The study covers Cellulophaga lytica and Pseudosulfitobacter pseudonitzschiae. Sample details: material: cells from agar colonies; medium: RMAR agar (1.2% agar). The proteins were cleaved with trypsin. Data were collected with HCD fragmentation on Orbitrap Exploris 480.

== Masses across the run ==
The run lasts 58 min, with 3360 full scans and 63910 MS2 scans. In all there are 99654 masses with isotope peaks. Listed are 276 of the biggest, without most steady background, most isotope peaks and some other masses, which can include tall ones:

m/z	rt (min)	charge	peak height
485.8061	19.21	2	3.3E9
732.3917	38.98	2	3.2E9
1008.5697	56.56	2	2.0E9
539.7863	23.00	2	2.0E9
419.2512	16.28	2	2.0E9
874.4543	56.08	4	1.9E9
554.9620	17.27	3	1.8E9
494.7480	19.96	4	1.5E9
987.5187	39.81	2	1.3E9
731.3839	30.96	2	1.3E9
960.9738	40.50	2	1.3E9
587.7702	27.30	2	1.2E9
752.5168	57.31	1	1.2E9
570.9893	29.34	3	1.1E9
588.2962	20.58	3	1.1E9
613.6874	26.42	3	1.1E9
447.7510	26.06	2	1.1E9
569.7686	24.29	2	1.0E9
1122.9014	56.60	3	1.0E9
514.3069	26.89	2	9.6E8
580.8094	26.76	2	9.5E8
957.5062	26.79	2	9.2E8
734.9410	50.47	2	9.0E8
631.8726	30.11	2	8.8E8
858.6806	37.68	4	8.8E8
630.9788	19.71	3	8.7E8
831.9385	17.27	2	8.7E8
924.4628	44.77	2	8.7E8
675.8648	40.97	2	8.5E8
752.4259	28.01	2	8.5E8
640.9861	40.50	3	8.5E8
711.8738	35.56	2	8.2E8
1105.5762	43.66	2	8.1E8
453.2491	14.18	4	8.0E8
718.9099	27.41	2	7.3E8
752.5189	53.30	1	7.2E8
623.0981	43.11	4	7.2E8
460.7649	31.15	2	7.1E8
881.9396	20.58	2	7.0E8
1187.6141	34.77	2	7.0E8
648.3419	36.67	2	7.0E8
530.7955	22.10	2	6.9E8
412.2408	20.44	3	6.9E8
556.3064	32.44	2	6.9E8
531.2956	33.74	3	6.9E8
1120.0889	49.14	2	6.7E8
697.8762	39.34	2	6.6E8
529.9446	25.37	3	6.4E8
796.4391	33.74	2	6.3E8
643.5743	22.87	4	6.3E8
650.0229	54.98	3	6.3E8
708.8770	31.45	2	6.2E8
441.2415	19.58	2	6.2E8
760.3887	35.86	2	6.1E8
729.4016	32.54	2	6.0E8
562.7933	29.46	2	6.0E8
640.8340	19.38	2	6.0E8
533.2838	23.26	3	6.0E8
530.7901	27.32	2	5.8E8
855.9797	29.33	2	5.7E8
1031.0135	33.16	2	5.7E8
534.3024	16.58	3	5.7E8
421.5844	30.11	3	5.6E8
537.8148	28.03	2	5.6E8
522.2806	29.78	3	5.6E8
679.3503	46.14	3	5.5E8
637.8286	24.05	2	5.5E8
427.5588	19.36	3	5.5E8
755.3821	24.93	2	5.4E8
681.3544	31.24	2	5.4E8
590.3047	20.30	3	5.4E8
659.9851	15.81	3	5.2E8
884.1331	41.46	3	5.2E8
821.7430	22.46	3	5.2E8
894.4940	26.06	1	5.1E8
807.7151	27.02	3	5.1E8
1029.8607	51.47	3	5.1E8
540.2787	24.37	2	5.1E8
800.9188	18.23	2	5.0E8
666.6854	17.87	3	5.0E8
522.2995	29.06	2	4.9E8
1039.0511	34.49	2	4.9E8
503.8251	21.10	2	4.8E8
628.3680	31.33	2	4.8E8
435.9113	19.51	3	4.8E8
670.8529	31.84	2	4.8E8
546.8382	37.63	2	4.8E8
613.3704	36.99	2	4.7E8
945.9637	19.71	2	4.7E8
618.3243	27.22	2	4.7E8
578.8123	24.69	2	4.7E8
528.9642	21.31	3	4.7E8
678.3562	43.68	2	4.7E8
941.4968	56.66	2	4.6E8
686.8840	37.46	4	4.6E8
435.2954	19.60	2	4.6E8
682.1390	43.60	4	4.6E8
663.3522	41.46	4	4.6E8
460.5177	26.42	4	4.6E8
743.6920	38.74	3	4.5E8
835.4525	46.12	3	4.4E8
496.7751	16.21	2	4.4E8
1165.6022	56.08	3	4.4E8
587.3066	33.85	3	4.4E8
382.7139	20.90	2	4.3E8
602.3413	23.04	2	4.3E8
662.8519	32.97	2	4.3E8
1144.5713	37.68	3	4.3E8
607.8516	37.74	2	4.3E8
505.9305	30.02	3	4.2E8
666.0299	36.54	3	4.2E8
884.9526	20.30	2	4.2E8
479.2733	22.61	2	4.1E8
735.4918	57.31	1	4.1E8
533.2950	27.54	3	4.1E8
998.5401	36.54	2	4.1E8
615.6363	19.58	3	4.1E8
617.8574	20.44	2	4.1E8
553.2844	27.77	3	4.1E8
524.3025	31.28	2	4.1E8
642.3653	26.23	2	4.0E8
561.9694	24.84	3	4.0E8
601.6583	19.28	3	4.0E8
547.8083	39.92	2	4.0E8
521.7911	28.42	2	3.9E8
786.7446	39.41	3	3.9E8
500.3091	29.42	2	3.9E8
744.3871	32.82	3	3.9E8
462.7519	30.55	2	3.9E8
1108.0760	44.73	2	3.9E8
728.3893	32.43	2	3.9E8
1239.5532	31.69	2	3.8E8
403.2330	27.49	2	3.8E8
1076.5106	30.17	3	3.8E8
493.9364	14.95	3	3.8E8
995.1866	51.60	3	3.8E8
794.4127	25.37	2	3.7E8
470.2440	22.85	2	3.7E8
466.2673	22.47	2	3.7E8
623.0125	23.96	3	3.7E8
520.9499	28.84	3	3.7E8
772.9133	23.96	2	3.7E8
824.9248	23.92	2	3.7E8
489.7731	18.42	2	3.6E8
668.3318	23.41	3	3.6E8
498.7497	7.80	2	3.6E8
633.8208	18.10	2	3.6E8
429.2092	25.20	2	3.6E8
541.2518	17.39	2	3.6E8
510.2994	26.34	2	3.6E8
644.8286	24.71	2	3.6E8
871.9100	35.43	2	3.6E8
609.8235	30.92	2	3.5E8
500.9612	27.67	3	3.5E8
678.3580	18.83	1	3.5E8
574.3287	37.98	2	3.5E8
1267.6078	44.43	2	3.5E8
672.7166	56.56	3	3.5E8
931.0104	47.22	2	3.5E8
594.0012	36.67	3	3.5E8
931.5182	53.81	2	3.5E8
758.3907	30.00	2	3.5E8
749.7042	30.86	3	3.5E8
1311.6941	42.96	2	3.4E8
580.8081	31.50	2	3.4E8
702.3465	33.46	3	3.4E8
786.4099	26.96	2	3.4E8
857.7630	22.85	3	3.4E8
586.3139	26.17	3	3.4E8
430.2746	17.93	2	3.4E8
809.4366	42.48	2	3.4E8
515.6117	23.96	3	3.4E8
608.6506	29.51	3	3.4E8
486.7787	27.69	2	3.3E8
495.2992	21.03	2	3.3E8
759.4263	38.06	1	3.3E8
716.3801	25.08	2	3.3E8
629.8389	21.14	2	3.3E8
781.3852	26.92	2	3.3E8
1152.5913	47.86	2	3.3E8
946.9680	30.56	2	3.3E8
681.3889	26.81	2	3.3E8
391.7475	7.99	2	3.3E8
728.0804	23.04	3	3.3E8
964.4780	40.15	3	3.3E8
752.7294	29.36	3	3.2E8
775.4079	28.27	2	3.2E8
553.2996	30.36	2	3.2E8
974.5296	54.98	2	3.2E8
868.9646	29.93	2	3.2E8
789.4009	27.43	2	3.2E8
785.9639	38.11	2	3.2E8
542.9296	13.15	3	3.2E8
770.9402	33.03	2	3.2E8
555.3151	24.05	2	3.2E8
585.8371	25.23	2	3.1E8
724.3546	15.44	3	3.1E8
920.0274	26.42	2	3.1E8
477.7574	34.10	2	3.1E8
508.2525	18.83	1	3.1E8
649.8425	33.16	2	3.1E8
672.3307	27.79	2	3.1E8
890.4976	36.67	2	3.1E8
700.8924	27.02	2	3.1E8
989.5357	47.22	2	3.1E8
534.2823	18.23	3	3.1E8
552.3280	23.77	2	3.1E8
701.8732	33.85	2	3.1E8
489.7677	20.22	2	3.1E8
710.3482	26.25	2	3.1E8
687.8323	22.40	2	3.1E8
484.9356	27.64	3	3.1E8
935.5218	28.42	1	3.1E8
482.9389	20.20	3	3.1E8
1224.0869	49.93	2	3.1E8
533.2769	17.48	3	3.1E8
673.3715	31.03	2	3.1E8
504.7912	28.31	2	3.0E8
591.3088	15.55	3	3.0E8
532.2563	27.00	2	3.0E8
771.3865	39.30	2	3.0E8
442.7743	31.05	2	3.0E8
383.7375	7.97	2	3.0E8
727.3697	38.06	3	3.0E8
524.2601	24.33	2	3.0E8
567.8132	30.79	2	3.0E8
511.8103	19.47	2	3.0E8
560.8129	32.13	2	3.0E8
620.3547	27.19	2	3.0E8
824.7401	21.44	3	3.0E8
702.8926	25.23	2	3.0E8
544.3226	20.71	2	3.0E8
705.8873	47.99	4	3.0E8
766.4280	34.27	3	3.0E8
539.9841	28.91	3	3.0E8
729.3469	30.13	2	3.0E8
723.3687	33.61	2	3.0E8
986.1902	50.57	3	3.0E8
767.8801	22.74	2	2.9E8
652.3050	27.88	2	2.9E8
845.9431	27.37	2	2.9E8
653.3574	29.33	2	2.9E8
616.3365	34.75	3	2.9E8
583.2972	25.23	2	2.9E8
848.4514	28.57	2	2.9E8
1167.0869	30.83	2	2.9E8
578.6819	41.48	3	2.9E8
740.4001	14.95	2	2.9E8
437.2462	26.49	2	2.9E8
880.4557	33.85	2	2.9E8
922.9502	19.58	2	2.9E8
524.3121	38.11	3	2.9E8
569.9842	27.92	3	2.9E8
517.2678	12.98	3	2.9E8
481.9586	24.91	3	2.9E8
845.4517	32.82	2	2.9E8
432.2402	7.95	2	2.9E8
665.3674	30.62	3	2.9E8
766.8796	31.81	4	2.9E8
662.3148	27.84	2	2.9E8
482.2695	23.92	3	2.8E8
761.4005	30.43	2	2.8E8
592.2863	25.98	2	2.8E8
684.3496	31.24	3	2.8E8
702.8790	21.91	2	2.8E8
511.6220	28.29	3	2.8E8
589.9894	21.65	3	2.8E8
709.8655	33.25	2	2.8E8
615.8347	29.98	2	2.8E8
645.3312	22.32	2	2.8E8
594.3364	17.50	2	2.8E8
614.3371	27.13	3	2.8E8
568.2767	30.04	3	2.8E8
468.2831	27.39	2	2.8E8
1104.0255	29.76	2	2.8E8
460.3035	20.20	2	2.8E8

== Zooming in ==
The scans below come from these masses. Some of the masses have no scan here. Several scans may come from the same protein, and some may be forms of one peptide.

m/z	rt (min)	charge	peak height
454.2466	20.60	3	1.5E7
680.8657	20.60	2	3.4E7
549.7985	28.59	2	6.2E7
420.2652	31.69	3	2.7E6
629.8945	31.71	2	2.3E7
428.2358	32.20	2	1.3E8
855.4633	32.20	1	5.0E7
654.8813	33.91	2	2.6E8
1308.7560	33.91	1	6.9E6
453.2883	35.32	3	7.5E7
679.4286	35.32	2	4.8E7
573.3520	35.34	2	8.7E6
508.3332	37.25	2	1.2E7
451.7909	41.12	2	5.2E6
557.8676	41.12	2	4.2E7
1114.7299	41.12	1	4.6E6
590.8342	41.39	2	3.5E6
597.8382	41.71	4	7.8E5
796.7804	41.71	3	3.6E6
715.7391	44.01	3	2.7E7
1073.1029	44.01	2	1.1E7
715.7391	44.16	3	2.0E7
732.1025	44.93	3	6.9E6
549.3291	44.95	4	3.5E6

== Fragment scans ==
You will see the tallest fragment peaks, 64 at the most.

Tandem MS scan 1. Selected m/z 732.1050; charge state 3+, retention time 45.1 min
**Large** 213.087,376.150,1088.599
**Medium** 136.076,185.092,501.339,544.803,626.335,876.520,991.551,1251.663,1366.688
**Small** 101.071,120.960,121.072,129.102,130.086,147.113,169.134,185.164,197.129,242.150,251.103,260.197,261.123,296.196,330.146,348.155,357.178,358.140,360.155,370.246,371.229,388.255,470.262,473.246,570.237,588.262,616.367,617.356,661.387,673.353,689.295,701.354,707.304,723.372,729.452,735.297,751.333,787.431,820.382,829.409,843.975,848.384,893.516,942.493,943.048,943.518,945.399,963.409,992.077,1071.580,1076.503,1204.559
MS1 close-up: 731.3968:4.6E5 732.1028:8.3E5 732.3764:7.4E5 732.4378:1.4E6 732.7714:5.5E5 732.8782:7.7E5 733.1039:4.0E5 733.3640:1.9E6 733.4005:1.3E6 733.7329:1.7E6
Fragment assignments: 147.113 [y1 +K], 787.431 [y13²⁺], 843.975 [y14²⁺ +I], 893.516 [y15²⁺ +V], 943.048 [y16²⁺ +V], 661.387 [y17³⁺ +P], 129.102 [y1-H2O], 130.086 [y1-NH3], 185.164 [a2]
Candidates:
#1 VLPVVITVFKDKSFDFIVK: highly likely, 90%
From: Large ribosomal subunit protein uL11 (rplK, F0RA34)

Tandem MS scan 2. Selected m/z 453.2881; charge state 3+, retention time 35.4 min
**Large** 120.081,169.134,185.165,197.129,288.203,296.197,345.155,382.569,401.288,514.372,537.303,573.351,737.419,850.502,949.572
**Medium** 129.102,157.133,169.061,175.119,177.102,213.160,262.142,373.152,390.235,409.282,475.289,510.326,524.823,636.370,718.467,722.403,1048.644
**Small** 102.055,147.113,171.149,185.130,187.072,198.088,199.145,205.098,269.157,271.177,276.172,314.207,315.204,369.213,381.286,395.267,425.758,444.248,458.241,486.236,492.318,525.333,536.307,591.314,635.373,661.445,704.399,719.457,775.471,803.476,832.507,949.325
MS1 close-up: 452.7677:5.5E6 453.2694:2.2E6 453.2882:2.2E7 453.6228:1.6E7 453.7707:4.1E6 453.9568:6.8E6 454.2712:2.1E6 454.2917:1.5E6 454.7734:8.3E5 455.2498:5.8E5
Against scan 1, the neutral mass is about 836.45 Da lighter. The peaks in common include scan 1's y1. Moved by the same mass, divided by the ion's charge: that scan's y13²⁺ to 369.213 (y6²⁺ here), y14²⁺ to 425.758 (y7²⁺ here), y15²⁺ to 475.289 (y8²⁺ here), y16²⁺ to 524.823 (y9²⁺ here), y17³⁺ to 382.569 (y10³⁺ here).
Fragment assignments: 147.113 [y1 +K], 262.142 [y2 +D], 390.235 [y3 +K], 537.303 [y4 +F], 269.157 [y4²⁺], 636.370 [y5 +V], 737.419 [y6 +T], 369.213 [y6²⁺], 850.502 [y7 +I], 425.758 [y7²⁺], 949.572 [y8 +V], 475.289 [y8²⁺], 1048.644 [y9 +V], 524.823 [y9²⁺], 573.351 [y10²⁺ +P], 382.569 [y10³⁺], 213.160 [b2 +VL], 409.282 [b4 +PV], 129.102 [y1-H2O], 185.165 [a2], 381.286 [a4], 169.134 [internal PV-CO], 171.149 [internal VV-CO], 197.129 [internal PV], 199.145 [internal VV], 276.172 [internal FK], 296.197 [internal PVV], 314.207 [internal VIT], 510.326 [internal PVVIT], 120.081 [imm(F)]
Candidates:
#1 VLPVVITVFKDK: almost certain, 99%
From: Large ribosomal subunit protein uL11 (rplK, F0RA34)

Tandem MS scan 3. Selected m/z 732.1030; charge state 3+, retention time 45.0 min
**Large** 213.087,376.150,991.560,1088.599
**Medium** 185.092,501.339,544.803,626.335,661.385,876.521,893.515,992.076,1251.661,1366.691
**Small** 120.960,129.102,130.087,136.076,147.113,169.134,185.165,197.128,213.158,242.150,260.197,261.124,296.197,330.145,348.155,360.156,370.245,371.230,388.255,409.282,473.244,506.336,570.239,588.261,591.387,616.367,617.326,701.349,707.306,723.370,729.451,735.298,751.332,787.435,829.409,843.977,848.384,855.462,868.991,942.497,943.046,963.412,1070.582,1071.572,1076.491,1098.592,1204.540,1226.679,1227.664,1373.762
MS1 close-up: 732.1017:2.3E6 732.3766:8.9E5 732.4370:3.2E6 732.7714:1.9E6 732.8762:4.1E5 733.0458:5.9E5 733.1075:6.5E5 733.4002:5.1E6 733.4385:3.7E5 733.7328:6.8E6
The same precursor as scan 1 and at about the same time. The peaks in common include scan 1's y1, y13²⁺, y14²⁺, y15²⁺, y16²⁺ and y17³⁺.
Fragment assignments: 147.113 [y1 +K], 506.336 [y4 +FIV], 855.462 [y7 +SFD], 1098.592 [y9 +DK], 1226.679 [y10 +K], 787.435 [y13²⁺ +TVF], 843.977 [y14²⁺ +I], 893.515 [y15²⁺ +V], 943.046 [y16²⁺ +V], 661.385 [y17³⁺ +P], 213.158 [b2 +VL], 409.282 [b4 +PV], 129.102 [y1-H2O], 130.087 [y1-NH3], 185.165 [a2]
Candidates:
#1 VLPVVITVFKDKSFDFIVK: almost certain, 98%
From: Large ribosomal subunit protein uL11 (rplK, F0RA34)

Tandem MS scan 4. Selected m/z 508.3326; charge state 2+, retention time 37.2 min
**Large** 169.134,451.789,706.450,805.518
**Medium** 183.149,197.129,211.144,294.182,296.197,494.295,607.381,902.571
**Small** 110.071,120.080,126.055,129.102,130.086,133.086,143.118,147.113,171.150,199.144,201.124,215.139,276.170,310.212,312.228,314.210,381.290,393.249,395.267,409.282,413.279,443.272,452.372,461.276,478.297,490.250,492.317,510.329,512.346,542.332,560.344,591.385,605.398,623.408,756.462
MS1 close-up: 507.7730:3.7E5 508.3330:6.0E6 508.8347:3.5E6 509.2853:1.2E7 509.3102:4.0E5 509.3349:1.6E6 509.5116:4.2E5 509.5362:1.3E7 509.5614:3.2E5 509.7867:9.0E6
Compared with scan 2, this peptide measures about 342.19 Da lighter. Shared peaks include that scan's y1. Moved by the same mass: that scan's y5 to 294.182 (y2 here), y8 to 607.381 (y5 here), y9 to 706.450 (y6 here).
Fragment assignments: 147.113 [y1 +K], 294.182 [y2 +F], 393.249 [y3 +V], 494.295 [y4 +T], 607.381 [y5 +I], 706.450 [y6 +V], 805.518 [y7 +V], 902.571 [y8 +P], 451.789 [y8²⁺], 211.144 [b2 +LP], 310.212 [b3 +V], 409.282 [b4 +V], 623.408 [b6 +IT], 129.102 [y1-H2O], 130.086 [y1-NH3], 276.170 [y2-H2O], 443.272 [y8-NH3²⁺], 605.398 [b6-H2O], 183.149 [a2], 169.134 [internal PV-CO], 171.150 [internal VV-CO], 197.129 [internal PV], 199.144 [internal VV], 201.124 [internal TV], 215.139 [internal IT], 296.197 [internal PVV], 312.228 [internal VVI], 314.210 [internal VIT], 461.276 [internal ITVF], 510.329 [internal PVVIT], 120.080 [imm(F)]
Candidates:
#1 LPVVITVFK: almost certain, 99%
From: Large ribosomal subunit protein uL11 (rplK, F0RA34)

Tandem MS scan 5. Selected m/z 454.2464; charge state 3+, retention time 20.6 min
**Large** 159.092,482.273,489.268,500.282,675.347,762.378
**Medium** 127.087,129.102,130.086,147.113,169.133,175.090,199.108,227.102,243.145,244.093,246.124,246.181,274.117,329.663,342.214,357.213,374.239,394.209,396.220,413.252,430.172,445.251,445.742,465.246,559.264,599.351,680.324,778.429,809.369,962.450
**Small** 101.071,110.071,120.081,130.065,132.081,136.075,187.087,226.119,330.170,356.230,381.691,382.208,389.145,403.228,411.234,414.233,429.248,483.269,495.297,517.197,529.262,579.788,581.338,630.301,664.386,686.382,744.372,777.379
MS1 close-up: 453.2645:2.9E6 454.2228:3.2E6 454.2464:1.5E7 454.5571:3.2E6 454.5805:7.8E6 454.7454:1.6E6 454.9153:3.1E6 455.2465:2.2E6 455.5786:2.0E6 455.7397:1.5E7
Fragment assignments: 147.113 [y1 +K], 246.181 [y2 +V], 374.239 [y3 +Q], 489.268 [y4 +D], 675.347 [y5 +W], 762.378 [y6 +S], 381.691 [y6²⁺], 243.145 [b2 +NK], 342.214 [b3 +V], 413.252 [b4 +A], 500.282 [b5 +S], 599.351 [b6 +V], 686.382 [b7 +S], 129.102 [y1-H2O], 130.086 [y1-NH3], 356.230 [y3-H2O], 357.213 [y3-NH3], 329.663 [y5-NH3²⁺], 744.372 [y6-H2O], 226.119 [b2-NH3], 396.220 [b4-NH3], 482.273 [b5-H2O], 581.338 [b6-H2O], 244.093 [internal DQ], 246.124 [internal SW-CO], 274.117 [internal SW], 389.145 [internal SWD], 430.172 [internal WDQ], 101.071 [imm(Q)], 159.092 [imm(W)]
Candidates:
#1 NKVASVSWDQVK: almost certain, 99%
From: Large ribosomal subunit protein uL11 (rplK, F0RA34)

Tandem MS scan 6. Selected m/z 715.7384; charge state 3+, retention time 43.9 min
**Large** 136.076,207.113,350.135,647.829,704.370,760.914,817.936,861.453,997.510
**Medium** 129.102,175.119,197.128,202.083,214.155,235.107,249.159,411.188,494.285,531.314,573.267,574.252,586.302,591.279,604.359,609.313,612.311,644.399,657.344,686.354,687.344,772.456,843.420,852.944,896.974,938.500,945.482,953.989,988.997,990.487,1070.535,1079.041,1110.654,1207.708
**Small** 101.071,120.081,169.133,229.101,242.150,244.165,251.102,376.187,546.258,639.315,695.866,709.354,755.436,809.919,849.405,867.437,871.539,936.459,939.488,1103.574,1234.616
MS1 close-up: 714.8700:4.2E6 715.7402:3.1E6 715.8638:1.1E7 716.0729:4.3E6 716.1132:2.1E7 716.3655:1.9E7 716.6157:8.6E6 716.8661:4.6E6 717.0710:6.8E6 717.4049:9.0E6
Fragment assignments: 531.314 [y5], 644.399 [y6 +L], 772.456 [y7 +Q], 1110.654 [y11], 1207.708 [y12 +P], 604.359 [y12²⁺], 235.107 [b2 +SF], 350.135 [b3 +D], 709.354 [b6 +FIV], 938.500 [b8 +KT], 129.102 [y1-H2O], 755.436 [y7-NH3], 207.113 [a2], 101.071 [imm(Q)], 120.081 [imm(F)]
Candidates:
#1 SFDFIVKTPPAAVQLLEAAK: highly likely, 90%
From: Large ribosomal subunit protein uL11 (rplK, F0RA34)

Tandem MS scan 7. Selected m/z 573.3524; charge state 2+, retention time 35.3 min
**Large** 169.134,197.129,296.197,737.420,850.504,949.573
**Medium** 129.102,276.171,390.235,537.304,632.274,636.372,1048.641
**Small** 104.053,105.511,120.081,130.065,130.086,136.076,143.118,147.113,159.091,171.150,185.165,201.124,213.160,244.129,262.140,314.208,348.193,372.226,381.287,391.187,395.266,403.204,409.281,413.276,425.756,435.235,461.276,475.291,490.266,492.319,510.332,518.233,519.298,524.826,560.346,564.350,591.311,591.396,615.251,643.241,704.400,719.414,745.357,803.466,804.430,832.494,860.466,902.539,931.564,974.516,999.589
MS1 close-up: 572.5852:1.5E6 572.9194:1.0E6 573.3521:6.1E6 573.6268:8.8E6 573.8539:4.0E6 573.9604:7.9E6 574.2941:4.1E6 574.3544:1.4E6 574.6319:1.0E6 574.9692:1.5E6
Relative to scan 2, the neutral mass is about 212.15 Da lighter. The two peak together, so the shorter may have broken off the longer in the ion source. Shared peaks include scan 2's y5, y6, y7, y7²⁺, y8, y8²⁺, y9 and y9²⁺. Shifted by that mass: scan 2's b4 to 197.129 (b2 here).
Fragment assignments: 147.113 [y1 +K], 262.140 [y2 +D], 390.235 [y3 +K], 537.304 [y4 +F], 636.372 [y5 +V], 737.420 [y6 +T], 850.504 [y7 +I], 425.756 [y7²⁺], 949.573 [y8 +V], 475.291 [y8²⁺], 1048.641 [y9 +V], 524.826 [y9²⁺], 197.129 [b2 +PV], 296.197 [b3 +V], 409.281 [b4 +I], 510.332 [b5 +T], 999.589 [b9], 129.102 [y1-H2O], 130.086 [y1-NH3], 244.129 [y2-H2O], 372.226 [y3-H2O], 519.298 [y4-H2O], 719.414 [y6-H2O], 832.494 [y7-H2O], 931.564 [y8-H2O], 492.319 [b5-H2O], 169.134 [a2], 381.287 [a4], 564.350 [parent-H2O²⁺], 185.165 [internal VI-CO], 201.124 [internal TV], 213.160 [internal VI], 276.171 [internal FK], 314.208 [internal VIT], 348.193 [internal TVF], 413.276 [internal VVIT], 461.276 [internal ITVF], 490.266 [internal VFKD], 120.081 [imm(F)]
Candidates:
#1 PVVITVFKDK: almost certain, 99%
From: Large ribosomal subunit protein uL11 (rplK, F0RA34)

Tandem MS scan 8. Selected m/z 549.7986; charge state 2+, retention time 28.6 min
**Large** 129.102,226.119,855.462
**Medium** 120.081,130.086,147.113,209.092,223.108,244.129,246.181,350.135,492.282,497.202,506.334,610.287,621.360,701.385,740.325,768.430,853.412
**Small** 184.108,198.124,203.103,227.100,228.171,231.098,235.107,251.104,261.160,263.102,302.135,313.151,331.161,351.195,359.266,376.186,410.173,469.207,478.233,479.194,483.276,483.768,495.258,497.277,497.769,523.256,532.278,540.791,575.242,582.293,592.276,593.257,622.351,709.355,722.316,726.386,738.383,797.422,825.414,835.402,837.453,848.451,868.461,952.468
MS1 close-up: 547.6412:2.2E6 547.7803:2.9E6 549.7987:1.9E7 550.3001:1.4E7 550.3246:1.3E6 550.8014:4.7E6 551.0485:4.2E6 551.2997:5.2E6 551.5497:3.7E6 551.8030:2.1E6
Against scan 3, the neutral mass is about 1095.70 Da lighter. Shared peaks include that scan's y1, y4 and y7.
Fragment assignments: 147.113 [y1 +K], 246.181 [y2 +V], 359.266 [y3 +I], 506.334 [y4 +F], 621.360 [y5 +D], 768.430 [y6 +F], 855.462 [y7 +S], 492.282 [y8²⁺ +K], 244.129 [b2 +DK], 331.161 [b3 +S], 478.233 [b4 +F], 593.257 [b5 +D], 740.325 [b6 +F], 853.412 [b7 +I], 129.102 [y1-H2O], 130.086 [y1-NH3], 228.171 [y2-H2O], 837.453 [y7-H2O], 483.276 [y8-H2O²⁺], 483.768 [y8-NH3²⁺], 226.119 [b2-H2O], 227.100 [b2-NH3], 313.151 [b3-H2O], 575.242 [b5-H2O], 722.316 [b6-H2O], 835.402 [b7-H2O], 825.414 [a7], 540.791 [parent-H2O²⁺], 235.107 [internal SF], 261.160 [internal FI], 263.102 [internal FD], 350.135 [internal SFD], 376.186 [internal DFI], 410.173 [internal FDF], 497.202 [internal SFDF], 523.256 [internal FDFI], 120.081 [imm(F)]
Candidates:
#1 DKSFDFIVK: almost certain, 99%
From: Large ribosomal subunit protein uL11 (rplK, F0RA34)
Likely co-fragmented peptide: TEAAMTFLSK/2 at m/z 549.78, with 231.098 [b2], 302.135 [b3], 726.386 [y6], 797.422 [y7], 868.461 [y8]

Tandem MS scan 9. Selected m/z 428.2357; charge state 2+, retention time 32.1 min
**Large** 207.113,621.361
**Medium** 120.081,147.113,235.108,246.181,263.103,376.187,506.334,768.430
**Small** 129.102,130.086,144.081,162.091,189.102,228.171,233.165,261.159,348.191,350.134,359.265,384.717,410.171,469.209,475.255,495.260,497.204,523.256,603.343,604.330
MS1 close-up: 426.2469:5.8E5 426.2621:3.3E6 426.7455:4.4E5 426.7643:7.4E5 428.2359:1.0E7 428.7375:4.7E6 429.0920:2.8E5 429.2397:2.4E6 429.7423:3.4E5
Relative to scan 8, the neutral mass is about 243.13 Da lighter. Shared peaks include that scan's y1, y2, y3, y4, y5 and y6. Moved by the same mass: that scan's b4 to 235.108 (b2 here), b5 to 350.134 (b3 here), b6 to 497.204 (b4 here).
Fragment assignments: 147.113 [y1 +K], 246.181 [y2 +V], 359.265 [y3 +I], 506.334 [y4 +F], 621.361 [y5 +D], 768.430 [y6 +F], 384.717 [y6²⁺], 235.108 [b2 +SF], 350.134 [b3 +D], 497.204 [b4 +F], 129.102 [y1-H2O], 130.086 [y1-NH3], 228.171 [y2-H2O], 604.330 [y5-NH3], 207.113 [a2], 469.209 [a4], 233.165 [internal FI-CO], 261.159 [internal FI], 263.103 [internal FD], 376.187 [internal DFI], 410.171 [internal FDF], 475.255 [internal DFIV], 523.256 [internal FDFI], 120.081 [imm(F)]
Candidates:
#1 SFDFIVK: almost certain, 99%
From: Large ribosomal subunit protein uL11 (rplK, F0RA34)

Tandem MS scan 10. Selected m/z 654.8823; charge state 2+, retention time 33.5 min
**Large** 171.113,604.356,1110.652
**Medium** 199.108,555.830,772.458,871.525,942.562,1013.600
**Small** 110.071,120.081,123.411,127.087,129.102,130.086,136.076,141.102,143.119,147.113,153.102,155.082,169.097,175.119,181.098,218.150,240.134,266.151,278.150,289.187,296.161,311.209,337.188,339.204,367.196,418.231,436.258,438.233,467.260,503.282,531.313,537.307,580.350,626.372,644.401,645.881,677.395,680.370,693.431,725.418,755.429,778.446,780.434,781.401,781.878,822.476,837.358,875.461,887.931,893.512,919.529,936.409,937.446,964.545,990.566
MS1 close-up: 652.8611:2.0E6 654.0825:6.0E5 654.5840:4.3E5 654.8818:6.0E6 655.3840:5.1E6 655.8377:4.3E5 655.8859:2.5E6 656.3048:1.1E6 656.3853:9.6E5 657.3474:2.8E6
Relative to scan 6, this peptide measures about 836.44 Da lighter. The peaks in common include that scan's y5, y6, y7, y11 and y12²⁺.
Fragment assignments: 147.113 [y1 +K], 218.150 [y2 +A], 289.187 [y3 +A], 418.231 [y4 +E], 531.313 [y5 +L], 644.401 [y6 +L], 772.458 [y7 +Q], 871.525 [y8 +V], 942.562 [y9 +A], 1013.600 [y10 +A], 1110.652 [y11 +P], 555.830 [y11²⁺], 604.356 [y12²⁺ +P], 199.108 [b2 +TP], 296.161 [b3 +P], 367.196 [b4 +A], 438.233 [b5 +A], 537.307 [b6 +V], 778.446 [b8 +QL], 129.102 [y1-H2O], 130.086 [y1-NH3], 755.429 [y7-NH3], 181.098 [b2-H2O], 278.150 [b3-H2O], 171.113 [a2], 339.204 [a4], 645.881 [parent-H2O²⁺], 141.102 [internal PA-CO], 169.097 [internal PA], 240.134 [internal PAA], 266.151 [internal PPA], 337.188 [internal PPAA], 436.258 [internal PPAAV], 467.260 [internal PAAVQ]
Candidates:
#1 TPPAAVQLLEAAK: almost certain, 99%
From: Large ribosomal subunit protein uL11 (rplK, F0RA34)

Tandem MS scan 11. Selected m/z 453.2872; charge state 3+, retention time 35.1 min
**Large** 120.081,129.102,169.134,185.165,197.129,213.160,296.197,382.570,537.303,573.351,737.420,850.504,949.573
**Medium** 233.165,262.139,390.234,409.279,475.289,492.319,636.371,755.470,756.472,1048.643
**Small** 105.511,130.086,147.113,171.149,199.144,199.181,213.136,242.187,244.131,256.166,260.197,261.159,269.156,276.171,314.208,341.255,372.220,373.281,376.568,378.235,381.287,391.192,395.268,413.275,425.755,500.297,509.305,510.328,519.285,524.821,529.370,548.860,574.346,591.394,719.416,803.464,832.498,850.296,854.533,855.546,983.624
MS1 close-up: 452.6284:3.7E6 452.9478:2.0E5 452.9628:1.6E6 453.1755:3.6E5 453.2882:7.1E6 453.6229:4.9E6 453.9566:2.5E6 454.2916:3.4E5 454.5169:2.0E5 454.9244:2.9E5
Same precursor as scan 2 and at about the same time. Shared peaks include scan 2's y7, y7²⁺, y8, y8²⁺, y9, y9²⁺, y10²⁺ and y10³⁺.
Fragment assignments: 147.113 [y1 +K], 262.139 [y2 +D], 390.234 [y3 +K], 537.303 [y4 +F], 269.156 [y4²⁺], 636.371 [y5 +V], 737.420 [y6 +T], 850.504 [y7 +I], 425.755 [y7²⁺], 949.573 [y8 +V], 475.289 [y8²⁺], 1048.643 [y9 +V], 524.821 [y9²⁺], 573.351 [y10²⁺ +P], 382.570 [y10³⁺], 213.160 [b2 +VL], 409.279 [b4 +PV], 548.860 [b10²⁺], 129.102 [y1-H2O], 130.086 [y1-NH3], 244.131 [y2-H2O], 372.220 [y3-H2O], 719.416 [y6-H2O], 832.498 [y7-H2O], 185.165 [a2], 381.287 [a4], 169.134 [internal PV-CO], 171.149 [internal VV-CO], 197.129 [internal PV], 199.144 [internal VV], 276.171 [internal FK], 296.197 [internal PVV], 314.208 [internal VIT], 413.275 [internal VVIT], 510.328 [internal PVVIT], 120.081 [imm(F)]
Candidates:
#1 VLPVVITVFKDK: almost certain, 99%
From: Large ribosomal subunit protein uL11 (rplK, F0RA34)
Likely co-fragmented peptide: FLIKVPEGVILK/3 at m/z 452.63, with 260.197 [y2], 261.159 [b2], 373.281 [y3], 529.370 [y5], 755.470 [y7], 854.533 [y8]

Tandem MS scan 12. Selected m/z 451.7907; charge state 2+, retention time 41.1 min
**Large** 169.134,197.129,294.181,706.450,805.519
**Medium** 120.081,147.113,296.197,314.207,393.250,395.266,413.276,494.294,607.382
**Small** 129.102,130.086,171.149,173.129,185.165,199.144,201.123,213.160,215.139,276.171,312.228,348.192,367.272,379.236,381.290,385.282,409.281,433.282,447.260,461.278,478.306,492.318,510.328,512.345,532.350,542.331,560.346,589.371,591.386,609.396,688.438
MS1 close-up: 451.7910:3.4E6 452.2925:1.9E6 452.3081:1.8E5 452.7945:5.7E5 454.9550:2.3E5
Against scan 4, the neutral mass is about 113.08 Da lighter. Recurring here: scan 4's y1, y2, y3, y4, y5, y6 and y7. Shifted by that mass: scan 4's b3 to 197.129 (b2 here), b4 to 296.197 (b3 here), b6 to 510.328 (b5 here).
Fragment assignments: 147.113 [y1 +K], 294.181 [y2 +F], 393.250 [y3 +V], 494.294 [y4 +T], 607.382 [y5 +I], 706.450 [y6 +V], 805.519 [y7 +V], 197.129 [b2 +PV], 296.197 [b3 +V], 409.281 [b4 +I], 510.328 [b5 +T], 609.396 [b6 +V], 129.102 [y1-H2O], 130.086 [y1-NH3], 276.171 [y2-H2O], 589.371 [y5-H2O], 688.438 [y6-H2O], 492.318 [b5-H2O], 591.386 [b6-H2O], 169.134 [a2], 171.149 [internal VV-CO], 173.129 [internal TV-CO], 185.165 [internal VI-CO], 199.144 [internal VV], 201.123 [internal TV], 213.160 [internal VI], 215.139 [internal IT], 312.228 [internal VVI], 314.207 [internal VIT], 348.192 [internal TVF], 413.276 [internal VVIT], 461.278 [internal ITVF], 120.081 [imm(F)]
Candidates:
#1 PVVITVFK: almost certain, 99%
From: Large ribosomal subunit protein uL11 (rplK, F0RA34)

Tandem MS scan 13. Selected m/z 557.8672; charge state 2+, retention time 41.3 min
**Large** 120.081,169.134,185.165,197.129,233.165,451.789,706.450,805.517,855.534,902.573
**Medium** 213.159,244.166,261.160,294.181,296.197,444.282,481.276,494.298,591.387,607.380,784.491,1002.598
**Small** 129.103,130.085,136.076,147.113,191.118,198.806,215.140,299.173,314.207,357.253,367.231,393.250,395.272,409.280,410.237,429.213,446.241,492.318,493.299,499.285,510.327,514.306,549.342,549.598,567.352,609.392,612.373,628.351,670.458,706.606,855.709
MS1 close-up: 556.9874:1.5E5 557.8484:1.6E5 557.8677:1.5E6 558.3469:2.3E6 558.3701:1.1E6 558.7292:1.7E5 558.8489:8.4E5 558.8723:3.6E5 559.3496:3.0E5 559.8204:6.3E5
Relative to scan 4, the neutral mass is about 99.07 Da heavier. Recurring here: scan 4's y2, y3, y4, y5, y6, y7, y8 and y8²⁺. Moved by the same mass: scan 4's b3 to 409.280 (b4 here).
Fragment assignments: 147.113 [y1 +K], 294.181 [y2 +F], 393.250 [y3 +V], 494.298 [y4 +T], 607.380 [y5 +I], 706.450 [y6 +V], 805.517 [y7 +V], 902.573 [y8 +P], 451.789 [y8²⁺], 213.159 [b2 +VL], 409.280 [b4 +PV], 129.103 [y1-H2O], 130.085 [y1-NH3], 185.165 [a2], 169.134 [internal PV-CO], 197.129 [internal PV], 215.140 [internal IT], 296.197 [internal PVV], 314.207 [internal VIT], 510.327 [internal PVVIT], 120.081 [imm(F)]
Candidates:
#1 VLPVVITVFK: almost certain, 99%
From: Large ribosomal subunit protein uL11 (rplK, F0RA34)
Likely co-fragmented peptide: LFANLLSLPK/2 at m/z 558.35, with 244.166 [y2], 261.160 [b2], 357.253 [y3], 444.282 [y4], 446.241 [b4], 784.491 [y7], 855.534 [y8], 1002.598 [y9]

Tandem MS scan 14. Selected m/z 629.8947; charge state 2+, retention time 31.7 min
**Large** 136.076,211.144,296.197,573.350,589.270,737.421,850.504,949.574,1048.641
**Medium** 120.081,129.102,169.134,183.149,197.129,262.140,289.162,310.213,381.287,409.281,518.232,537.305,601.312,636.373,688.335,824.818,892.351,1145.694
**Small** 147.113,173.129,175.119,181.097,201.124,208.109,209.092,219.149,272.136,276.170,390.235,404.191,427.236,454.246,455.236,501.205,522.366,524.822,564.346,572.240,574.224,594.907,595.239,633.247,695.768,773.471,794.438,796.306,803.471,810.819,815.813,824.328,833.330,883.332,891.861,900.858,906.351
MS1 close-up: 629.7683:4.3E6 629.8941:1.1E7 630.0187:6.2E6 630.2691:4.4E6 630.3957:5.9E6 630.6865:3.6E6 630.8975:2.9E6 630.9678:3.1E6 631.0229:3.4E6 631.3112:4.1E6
Relative to scan 11, the neutral mass is about 99.06 Da lighter. Shared peaks include scan 11's y4, y5, y6, y7, y8, y9, y9²⁺ and y10²⁺. Shifted by that mass: that scan's b4 to 310.213 (b3 here).
Fragment assignments: 147.113 [y1 +K], 262.140 [y2 +D], 390.235 [y3 +K], 537.305 [y4 +F], 636.373 [y5 +V], 737.421 [y6 +T], 850.504 [y7 +I], 949.574 [y8 +V], 1048.641 [y9 +V], 524.822 [y9²⁺], 1145.694 [y10 +P], 573.350 [y10²⁺], 211.144 [b2 +LP], 310.213 [b3 +V], 409.281 [b4 +V], 522.366 [b5 +I], 129.102 [y1-H2O], 564.346 [y10-H2O²⁺], 183.149 [a2], 381.287 [a4], 169.134 [internal PV-CO], 173.129 [internal TV-CO], 197.129 [internal PV], 201.124 [internal TV], 276.170 [internal FK], 296.197 [internal PVV], 120.081 [imm(F)]
Candidates:
#1 LPVVITVFKDK: almost certain, 99%
From: Large ribosomal subunit protein uL11 (rplK, F0RA34)

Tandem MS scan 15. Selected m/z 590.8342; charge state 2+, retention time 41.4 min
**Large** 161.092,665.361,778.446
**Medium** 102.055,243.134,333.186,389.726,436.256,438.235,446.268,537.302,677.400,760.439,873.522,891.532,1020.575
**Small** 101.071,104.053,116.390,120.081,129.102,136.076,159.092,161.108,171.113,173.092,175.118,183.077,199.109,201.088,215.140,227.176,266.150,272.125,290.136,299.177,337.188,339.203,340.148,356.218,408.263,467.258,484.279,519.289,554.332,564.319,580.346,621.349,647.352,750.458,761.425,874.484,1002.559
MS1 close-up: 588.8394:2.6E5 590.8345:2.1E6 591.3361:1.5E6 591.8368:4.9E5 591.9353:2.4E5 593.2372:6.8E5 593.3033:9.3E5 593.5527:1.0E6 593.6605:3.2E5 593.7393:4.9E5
Relative to scan 10, the neutral mass is about 128.10 Da lighter. Shared peaks include that scan's b2, b5, b6 and b8. Shifted by that mass: that scan's y3 to 161.092 (y2 here), y4 to 290.136 (y3 here).
Fragment assignments: 161.092 [y2 +AA], 290.136 [y3 +E], 199.109 [b2 +TP], 438.235 [b5 +PAA], 537.302 [b6 +V], 665.361 [b7 +Q], 778.446 [b8 +L], 891.532 [b9 +L], 1020.575 [b10 +E], 272.125 [y3-H2O], 519.289 [b6-H2O], 647.352 [b7-H2O], 760.439 [b8-H2O], 761.425 [b8-NH3], 873.522 [b9-H2O], 1002.559 [b10-H2O], 171.113 [a2], 173.092 [internal EA-CO], 183.077 [internal EA-H2O], 201.088 [internal EA], 215.140 [internal LE-CO], 227.176 [internal LL], 243.134 [internal LE], 266.150 [internal PPA], 337.188 [internal PPAA], 339.203 [internal PAAV], 356.218 [internal LLE], 436.256 [internal PPAAV], 484.279 [internal QLLE], 580.346 [internal PAAVQL], 101.071 [imm(Q)], 102.055 [imm(E)]
Candidates:
#1 TPPAAVQLLEAA: almost certain, 99%
From: Large ribosomal subunit protein uL11 (rplK, F0RA34)

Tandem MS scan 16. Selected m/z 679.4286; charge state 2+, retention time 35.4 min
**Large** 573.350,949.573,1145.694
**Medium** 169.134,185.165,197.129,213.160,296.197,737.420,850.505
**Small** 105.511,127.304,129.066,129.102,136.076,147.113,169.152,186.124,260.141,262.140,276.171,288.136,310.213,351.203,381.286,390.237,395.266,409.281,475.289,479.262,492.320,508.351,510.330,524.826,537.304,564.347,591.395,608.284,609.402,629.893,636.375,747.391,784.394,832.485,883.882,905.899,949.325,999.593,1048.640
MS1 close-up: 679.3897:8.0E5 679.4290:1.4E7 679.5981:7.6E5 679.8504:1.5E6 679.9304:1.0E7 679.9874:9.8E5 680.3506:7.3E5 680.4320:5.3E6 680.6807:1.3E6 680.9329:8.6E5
The same neutral mass as scan 2, in a different charge state and at about the same time. Shared peaks include that scan's y5, y6, y7, y8, y8²⁺, y9, y9²⁺ and y10²⁺.
Fragment assignments: 147.113 [y1 +K], 262.140 [y2 +D], 390.237 [y3 +K], 537.304 [y4 +F], 636.375 [y5 +V], 737.420 [y6 +T], 850.505 [y7 +I], 949.573 [y8 +V], 475.289 [y8²⁺], 1048.640 [y9 +V], 524.826 [y9²⁺], 1145.694 [y10 +P], 573.350 [y10²⁺], 629.893 [y11²⁺ +L], 213.160 [b2 +VL], 310.213 [b3 +P], 409.281 [b4 +V], 508.351 [b5 +V], 129.102 [y1-H2O], 564.347 [y10-H2O²⁺], 185.165 [a2], 381.286 [a4], 169.134 [internal PV-CO], 197.129 [internal PV], 276.171 [internal FK], 296.197 [internal PVV], 510.330 [internal PVVIT], 609.402 [internal PVVITV]
Candidates:
#1 VLPVVITVFKDK: almost certain, 99%
From: Large ribosomal subunit protein uL11 (rplK, F0RA34)

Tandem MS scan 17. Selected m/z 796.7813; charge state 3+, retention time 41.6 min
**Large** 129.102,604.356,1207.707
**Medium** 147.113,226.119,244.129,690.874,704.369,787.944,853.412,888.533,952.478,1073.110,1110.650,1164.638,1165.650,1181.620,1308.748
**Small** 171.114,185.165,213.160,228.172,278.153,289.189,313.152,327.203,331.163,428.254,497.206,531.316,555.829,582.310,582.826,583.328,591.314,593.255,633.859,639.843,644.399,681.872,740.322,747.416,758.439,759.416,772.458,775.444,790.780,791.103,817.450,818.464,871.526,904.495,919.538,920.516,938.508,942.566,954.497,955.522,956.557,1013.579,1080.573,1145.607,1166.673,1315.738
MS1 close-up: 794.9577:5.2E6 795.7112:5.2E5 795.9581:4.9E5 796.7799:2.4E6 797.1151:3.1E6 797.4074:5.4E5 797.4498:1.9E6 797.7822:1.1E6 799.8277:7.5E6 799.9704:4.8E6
Relative to scan 6, the neutral mass is about 243.13 Da heavier. The peaks in common include scan 6's y5, y6, y7, y11, y12 and y12²⁺. Moved by the same mass: that scan's b3 to 593.255 (b5 here), b6 to 952.478 (b8 here), b8 to 1181.620 (b10 here).
Fragment assignments: 147.113 [y1 +K], 289.189 [y3 +AA], 531.316 [y5 +LE], 644.399 [y6 +L], 772.458 [y7 +Q], 871.526 [y8 +V], 942.566 [y9 +A], 1110.650 [y11 +PA], 555.829 [y11²⁺], 1207.707 [y12 +P], 604.356 [y12²⁺], 1308.748 [y13 +T], 1073.110 [y20²⁺], 758.439 [y21³⁺ +K], 244.129 [b2 +DK], 331.163 [b3 +S], 593.255 [b5 +FD], 740.322 [b6 +F], 853.412 [b7 +I], 952.478 [b8 +V], 1080.573 [b9 +K], 1181.620 [b10 +T], 591.314 [b10²⁺], 639.843 [b11²⁺ +P], 129.102 [y1-H2O], 226.119 [b2-H2O], 313.152 [b3-H2O], 582.310 [b10-H2O²⁺], 920.516 [b17-H2O²⁺], 790.780 [parent-H2O³⁺], 791.103 [parent-NH3³⁺], 171.114 [internal AV], 185.165 [internal IV-CO], 213.160 [internal IV], 228.172 [internal VK], 327.203 [internal KTP], 497.206 [internal SFDF]
Candidates:
#1 DKSFDFIVKTPPAAVQLLEAAK: almost certain, 99%
From: Large ribosomal subunit protein uL11 (rplK, F0RA34)

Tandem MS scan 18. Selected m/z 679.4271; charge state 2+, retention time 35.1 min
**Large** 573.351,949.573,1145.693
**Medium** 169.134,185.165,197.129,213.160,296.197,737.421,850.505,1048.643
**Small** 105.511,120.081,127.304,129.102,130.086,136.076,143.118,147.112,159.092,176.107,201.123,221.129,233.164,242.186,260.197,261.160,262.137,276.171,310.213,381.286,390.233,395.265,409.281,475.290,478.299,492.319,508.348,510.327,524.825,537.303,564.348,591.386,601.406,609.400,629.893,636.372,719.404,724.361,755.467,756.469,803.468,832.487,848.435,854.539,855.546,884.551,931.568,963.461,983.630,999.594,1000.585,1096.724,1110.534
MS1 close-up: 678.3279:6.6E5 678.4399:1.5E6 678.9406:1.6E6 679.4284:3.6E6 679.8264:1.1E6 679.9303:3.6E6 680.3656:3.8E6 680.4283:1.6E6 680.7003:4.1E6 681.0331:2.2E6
The same neutral mass as scan 11, in a different charge state and at about the same time. Shared peaks include that scan's y5, y6, y7, y8, y8²⁺, y9, y9²⁺ and y10²⁺.
Fragment assignments: 147.112 [y1 +K], 262.137 [y2 +D], 390.233 [y3 +K], 537.303 [y4 +F], 636.372 [y5 +V], 737.421 [y6 +T], 850.505 [y7 +I], 949.573 [y8 +V], 475.290 [y8²⁺], 1048.643 [y9 +V], 524.825 [y9²⁺], 1145.693 [y10 +P], 573.351 [y10²⁺], 629.893 [y11²⁺ +L], 213.160 [b2 +VL], 310.213 [b3 +P], 409.281 [b4 +V], 508.348 [b5 +V], 1096.724 [b10], 129.102 [y1-H2O], 130.086 [y1-NH3], 719.404 [y6-H2O], 832.487 [y7-H2O], 931.568 [y8-H2O], 564.348 [y10-H2O²⁺], 185.165 [a2], 381.286 [a4], 169.134 [internal PV-CO], 197.129 [internal PV], 201.123 [internal TV], 276.171 [internal FK], 296.197 [internal PVV], 510.327 [internal PVVIT], 609.400 [internal PVVITV], 120.081 [imm(F)]
Candidates:
#1 VLPVVITVFKDK: almost certain, 99%
From: Large ribosomal subunit protein uL11 (rplK, F0RA34)

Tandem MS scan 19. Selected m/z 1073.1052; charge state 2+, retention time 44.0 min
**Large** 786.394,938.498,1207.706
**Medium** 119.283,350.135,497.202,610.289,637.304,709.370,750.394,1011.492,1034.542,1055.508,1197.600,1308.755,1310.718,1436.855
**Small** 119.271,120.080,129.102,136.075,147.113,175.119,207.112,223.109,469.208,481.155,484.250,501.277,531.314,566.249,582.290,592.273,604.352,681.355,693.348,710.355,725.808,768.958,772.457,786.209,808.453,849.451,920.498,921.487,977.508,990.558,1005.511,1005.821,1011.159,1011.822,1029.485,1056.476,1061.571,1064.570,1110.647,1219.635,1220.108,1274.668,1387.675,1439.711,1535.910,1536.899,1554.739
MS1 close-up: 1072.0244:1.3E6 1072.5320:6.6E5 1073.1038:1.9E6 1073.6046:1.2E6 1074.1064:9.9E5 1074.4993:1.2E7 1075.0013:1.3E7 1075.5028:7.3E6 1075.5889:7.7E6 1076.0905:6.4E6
Same neutral mass as scan 6, at another charge and at about the same time. Shared peaks include scan 6's b3, b8, y5, y7, y11, y12 and y12²⁺.
Fragment assignments: 147.113 [y1 +K], 531.314 [y5], 772.457 [y7 +QL], 1110.647 [y11], 1207.706 [y12 +P], 604.352 [y12²⁺], 1308.755 [y13 +T], 1436.855 [y14 +K], 1535.910 [y15 +V], 350.135 [b3 +SFD], 497.202 [b4 +F], 610.289 [b5 +I], 938.498 [b8 +VKT], 1274.668 [b12], 129.102 [y1-H2O], 592.273 [b5-H2O], 920.498 [b8-H2O], 207.112 [a2], 469.208 [a4], 582.290 [a5], 120.080 [imm(F)]
Candidates:
#1 SFDFIVKTPPAAVQLLEAAK: almost certain, 99%
From: Large ribosomal subunit protein uL11 (rplK, F0RA34)

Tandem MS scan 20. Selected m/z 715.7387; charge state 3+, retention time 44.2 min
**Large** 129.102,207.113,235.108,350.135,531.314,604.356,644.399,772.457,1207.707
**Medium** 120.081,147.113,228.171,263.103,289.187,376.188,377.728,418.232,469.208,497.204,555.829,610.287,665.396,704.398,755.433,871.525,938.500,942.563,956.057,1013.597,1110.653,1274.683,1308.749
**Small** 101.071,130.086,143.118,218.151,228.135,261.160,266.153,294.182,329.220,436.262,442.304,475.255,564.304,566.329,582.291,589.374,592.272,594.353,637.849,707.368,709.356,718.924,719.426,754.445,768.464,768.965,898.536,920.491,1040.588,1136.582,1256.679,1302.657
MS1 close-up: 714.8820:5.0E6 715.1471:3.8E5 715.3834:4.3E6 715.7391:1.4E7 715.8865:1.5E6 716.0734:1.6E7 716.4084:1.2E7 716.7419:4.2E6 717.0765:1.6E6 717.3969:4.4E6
The same precursor as scan 6 and at about the same time. Shared peaks include that scan's b6, b8, y5, y6, y7, y11, y12 and y12²⁺.
Fragment assignments: 147.113 [y1 +K], 218.151 [y2 +A], 289.187 [y3 +A], 418.232 [y4 +E], 531.314 [y5 +L], 644.399 [y6 +L], 772.457 [y7 +Q], 871.525 [y8 +V], 436.262 [y8²⁺], 942.563 [y9 +A], 1013.597 [y10 +A], 1110.653 [y11 +P], 555.829 [y11²⁺], 1207.707 [y12 +P], 604.356 [y12²⁺], 1308.749 [y13 +T], 718.924 [y14²⁺ +K], 768.464 [y15²⁺ +V], 898.536 [y17²⁺ +FI], 956.057 [y18²⁺ +D], 235.108 [b2 +SF], 350.135 [b3 +D], 497.204 [b4 +F], 610.287 [b5 +I], 709.356 [b6 +V], 938.500 [b8 +KT], 1274.683 [b12], 637.849 [b12²⁺], 129.102 [y1-H2O], 130.086 [y1-NH3], 754.445 [y7-H2O], 755.433 [y7-NH3], 377.728 [y7-H2O²⁺], 592.272 [b5-H2O], 920.491 [b8-H2O], 1256.679 [b12-H2O], 207.113 [a2], 469.208 [a4], 582.291 [a5], 228.135 [internal VQ], 228.171 [internal VK], 261.160 [internal FI], 263.103 [internal FD], 266.153 [internal PPA], 329.220 [internal VKT], 376.188 [internal DFI], 442.304 [internal IVKT], 475.255 [internal DFIV], 101.071 [imm(Q)], 120.081 [imm(F)], 719.426 [y14²⁺+i], 768.965 [y15²⁺+i]
Candidates:
#1 SFDFIVKTPPAAVQLLEAAK: almost certain, 99%
From: Large ribosomal subunit protein uL11 (rplK, F0RA34)

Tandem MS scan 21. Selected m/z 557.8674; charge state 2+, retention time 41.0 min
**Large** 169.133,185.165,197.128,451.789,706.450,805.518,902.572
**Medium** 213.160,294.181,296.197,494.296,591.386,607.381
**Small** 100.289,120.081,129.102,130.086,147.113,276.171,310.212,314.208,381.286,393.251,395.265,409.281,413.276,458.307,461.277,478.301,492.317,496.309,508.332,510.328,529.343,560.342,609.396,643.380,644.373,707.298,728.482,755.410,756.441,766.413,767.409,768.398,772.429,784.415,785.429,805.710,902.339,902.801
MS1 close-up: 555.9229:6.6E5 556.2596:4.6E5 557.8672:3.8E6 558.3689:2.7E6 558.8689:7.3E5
The same precursor as scan 13 and at about the same time. Recurring here: that scan's y2, y3, y4, y5, y6, y7, y8 and y8²⁺.
Fragment assignments: 147.113 [y1 +K], 294.181 [y2 +F], 393.251 [y3 +V], 494.296 [y4 +T], 607.381 [y5 +I], 706.450 [y6 +V], 805.518 [y7 +V], 902.572 [y8 +P], 451.789 [y8²⁺], 508.332 [y9²⁺ +L], 213.160 [b2 +VL], 310.212 [b3 +P], 409.281 [b4 +V], 129.102 [y1-H2O], 130.086 [y1-NH3], 276.171 [y2-H2O], 185.165 [a2], 381.286 [a4], 169.133 [internal PV-CO], 197.128 [internal PV], 296.197 [internal PVV], 314.208 [internal VIT], 413.276 [internal VVIT], 461.277 [internal ITVF], 510.328 [internal PVVIT], 609.396 [internal PVVITV], 120.081 [imm(F)]
Candidates:
#1 VLPVVITVFK: almost certain, 99%
From: Large ribosomal subunit protein uL11 (rplK, F0RA34)

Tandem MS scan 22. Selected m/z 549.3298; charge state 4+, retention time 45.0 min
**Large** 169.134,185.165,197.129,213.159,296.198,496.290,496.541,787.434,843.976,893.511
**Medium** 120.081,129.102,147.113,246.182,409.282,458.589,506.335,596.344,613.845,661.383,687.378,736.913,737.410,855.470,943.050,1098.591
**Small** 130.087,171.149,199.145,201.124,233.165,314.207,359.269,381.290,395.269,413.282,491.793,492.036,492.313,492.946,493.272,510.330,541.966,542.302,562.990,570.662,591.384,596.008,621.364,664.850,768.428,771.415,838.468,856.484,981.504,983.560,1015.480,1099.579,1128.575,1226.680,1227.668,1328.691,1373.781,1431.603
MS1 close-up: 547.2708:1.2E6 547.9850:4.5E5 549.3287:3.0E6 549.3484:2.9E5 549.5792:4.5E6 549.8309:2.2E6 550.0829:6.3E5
Same neutral mass as scan 3, in a different charge state and at about the same time. Shared peaks include that scan's y7, y9, y10, y13²⁺, y14²⁺, y15²⁺, y16²⁺ and y17³⁺.
Fragment assignments: 147.113 [y1 +K], 246.182 [y2 +V], 359.269 [y3 +I], 506.335 [y4 +F], 621.364 [y5 +D], 768.428 [y6 +F], 855.470 [y7 +S], 983.560 [y8 +K], 1098.591 [y9 +D], 1226.680 [y10 +K], 613.845 [y10²⁺], 687.378 [y11²⁺ +F], 458.589 [y11³⁺], 736.913 [y12²⁺ +V], 787.434 [y13²⁺ +T], 843.976 [y14²⁺ +I], 562.990 [y14³⁺], 893.511 [y15²⁺ +V], 596.008 [y15³⁺], 943.050 [y16²⁺ +V], 661.383 [y17³⁺ +P], 496.290 [y17⁴⁺], 213.159 [b2 +VL], 409.282 [b4 +PV], 129.102 [y1-H2O], 130.087 [y1-NH3], 185.165 [a2], 169.134 [internal PV-CO], 171.149 [internal VV-CO], 197.129 [internal PV], 199.145 [internal VV], 201.124 [internal TV], 296.198 [internal PVV], 314.207 [internal VIT], 510.330 [internal PVVIT], 120.081 [imm(F)], 496.541 [y17⁴⁺+i], 737.410 [y12²⁺+i]
Candidates:
#1 VLPVVITVFKDKSFDFIVK: almost certain, 99%
From: Large ribosomal subunit protein uL11 (rplK, F0RA34)

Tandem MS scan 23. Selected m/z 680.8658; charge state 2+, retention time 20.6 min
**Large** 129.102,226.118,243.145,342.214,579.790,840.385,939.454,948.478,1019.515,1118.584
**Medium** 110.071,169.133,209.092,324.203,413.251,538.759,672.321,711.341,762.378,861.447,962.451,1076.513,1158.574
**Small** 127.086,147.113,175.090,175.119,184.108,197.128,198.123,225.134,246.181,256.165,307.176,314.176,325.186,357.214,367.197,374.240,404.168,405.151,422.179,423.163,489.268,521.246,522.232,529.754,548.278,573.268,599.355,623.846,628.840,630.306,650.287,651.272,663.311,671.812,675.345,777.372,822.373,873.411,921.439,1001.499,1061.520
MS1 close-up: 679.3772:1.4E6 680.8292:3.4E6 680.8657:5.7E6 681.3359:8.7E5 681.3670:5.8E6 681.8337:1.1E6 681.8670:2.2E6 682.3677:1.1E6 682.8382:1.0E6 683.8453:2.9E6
The same neutral mass as scan 5, at another charge and at about the same time. The peaks in common include that scan's b4, b6, y1, y2, y3, y4, y5 and y6.
Fragment assignments: 147.113 [y1 +K], 246.181 [y2 +V], 374.240 [y3 +Q], 489.268 [y4 +D], 675.345 [y5 +W], 762.378 [y6 +S], 861.447 [y7 +V], 948.478 [y8 +S], 1019.515 [y9 +A], 1118.584 [y10 +V], 623.846 [y11²⁺ +K], 243.145 [b2 +NK], 342.214 [b3 +V], 413.251 [b4 +A], 599.355 [b6 +SV], 129.102 [y1-H2O], 357.214 [y3-NH3], 1001.499 [y9-H2O], 225.134 [b2-H2O], 226.118 [b2-NH3], 324.203 [b3-H2O], 325.186 [b3-NH3]
Candidates:
#1 NKVASVSWDQVK: almost certain, 99%
From: Large ribosomal subunit protein uL11 (rplK, F0RA34)

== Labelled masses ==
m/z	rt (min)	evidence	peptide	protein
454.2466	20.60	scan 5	NKVASVSWDQVK	rplK
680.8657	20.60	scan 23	NKVASVSWDQVK	rplK
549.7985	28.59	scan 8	DKSFDFIVK	rplK
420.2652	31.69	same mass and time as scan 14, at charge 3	LPVVITVFKDK	rplK
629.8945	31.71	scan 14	LPVVITVFKDK	rplK
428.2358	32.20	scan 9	SFDFIVK	rplK
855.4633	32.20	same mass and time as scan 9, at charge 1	SFDFIVK	rplK
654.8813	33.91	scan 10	TPPAAVQLLEAAK	rplK
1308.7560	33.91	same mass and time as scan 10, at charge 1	TPPAAVQLLEAAK	rplK
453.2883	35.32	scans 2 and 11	VLPVVITVFKDK	rplK
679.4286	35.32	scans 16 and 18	VLPVVITVFKDK	rplK
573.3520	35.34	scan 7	PVVITVFKDK	rplK
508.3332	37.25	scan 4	LPVVITVFK	rplK
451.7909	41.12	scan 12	PVVITVFK	rplK
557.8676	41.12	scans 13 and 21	VLPVVITVFK	rplK
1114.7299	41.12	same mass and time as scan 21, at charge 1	VLPVVITVFK	rplK
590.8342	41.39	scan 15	TPPAAVQLLEAA	rplK
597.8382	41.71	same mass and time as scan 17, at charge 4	DKSFDFIVKTPPAAVQLLEAAK	rplK
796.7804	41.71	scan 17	DKSFDFIVKTPPAAVQLLEAAK	rplK
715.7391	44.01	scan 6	SFDFIVKTPPAAVQLLEAAK	rplK
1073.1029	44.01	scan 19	SFDFIVKTPPAAVQLLEAAK	rplK
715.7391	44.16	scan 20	SFDFIVKTPPAAVQLLEAAK	rplK
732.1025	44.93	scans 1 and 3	VLPVVITVFKDKSFDFIVK	rplK
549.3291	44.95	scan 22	VLPVVITVFKDKSFDFIVK	rplK

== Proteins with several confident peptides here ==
- Scans 1, 2, 3, 4, 5, 6, 7, 8, 9, 10, 11, 12, 13, 14, 15, 16, 17, 18, 19, 20, 21, 22 and 23: 14 peptides of Large ribosomal subunit protein uL11 (rplK, F0RA34). These scans cover residues 53-84 and 95-106 of its 145 residues.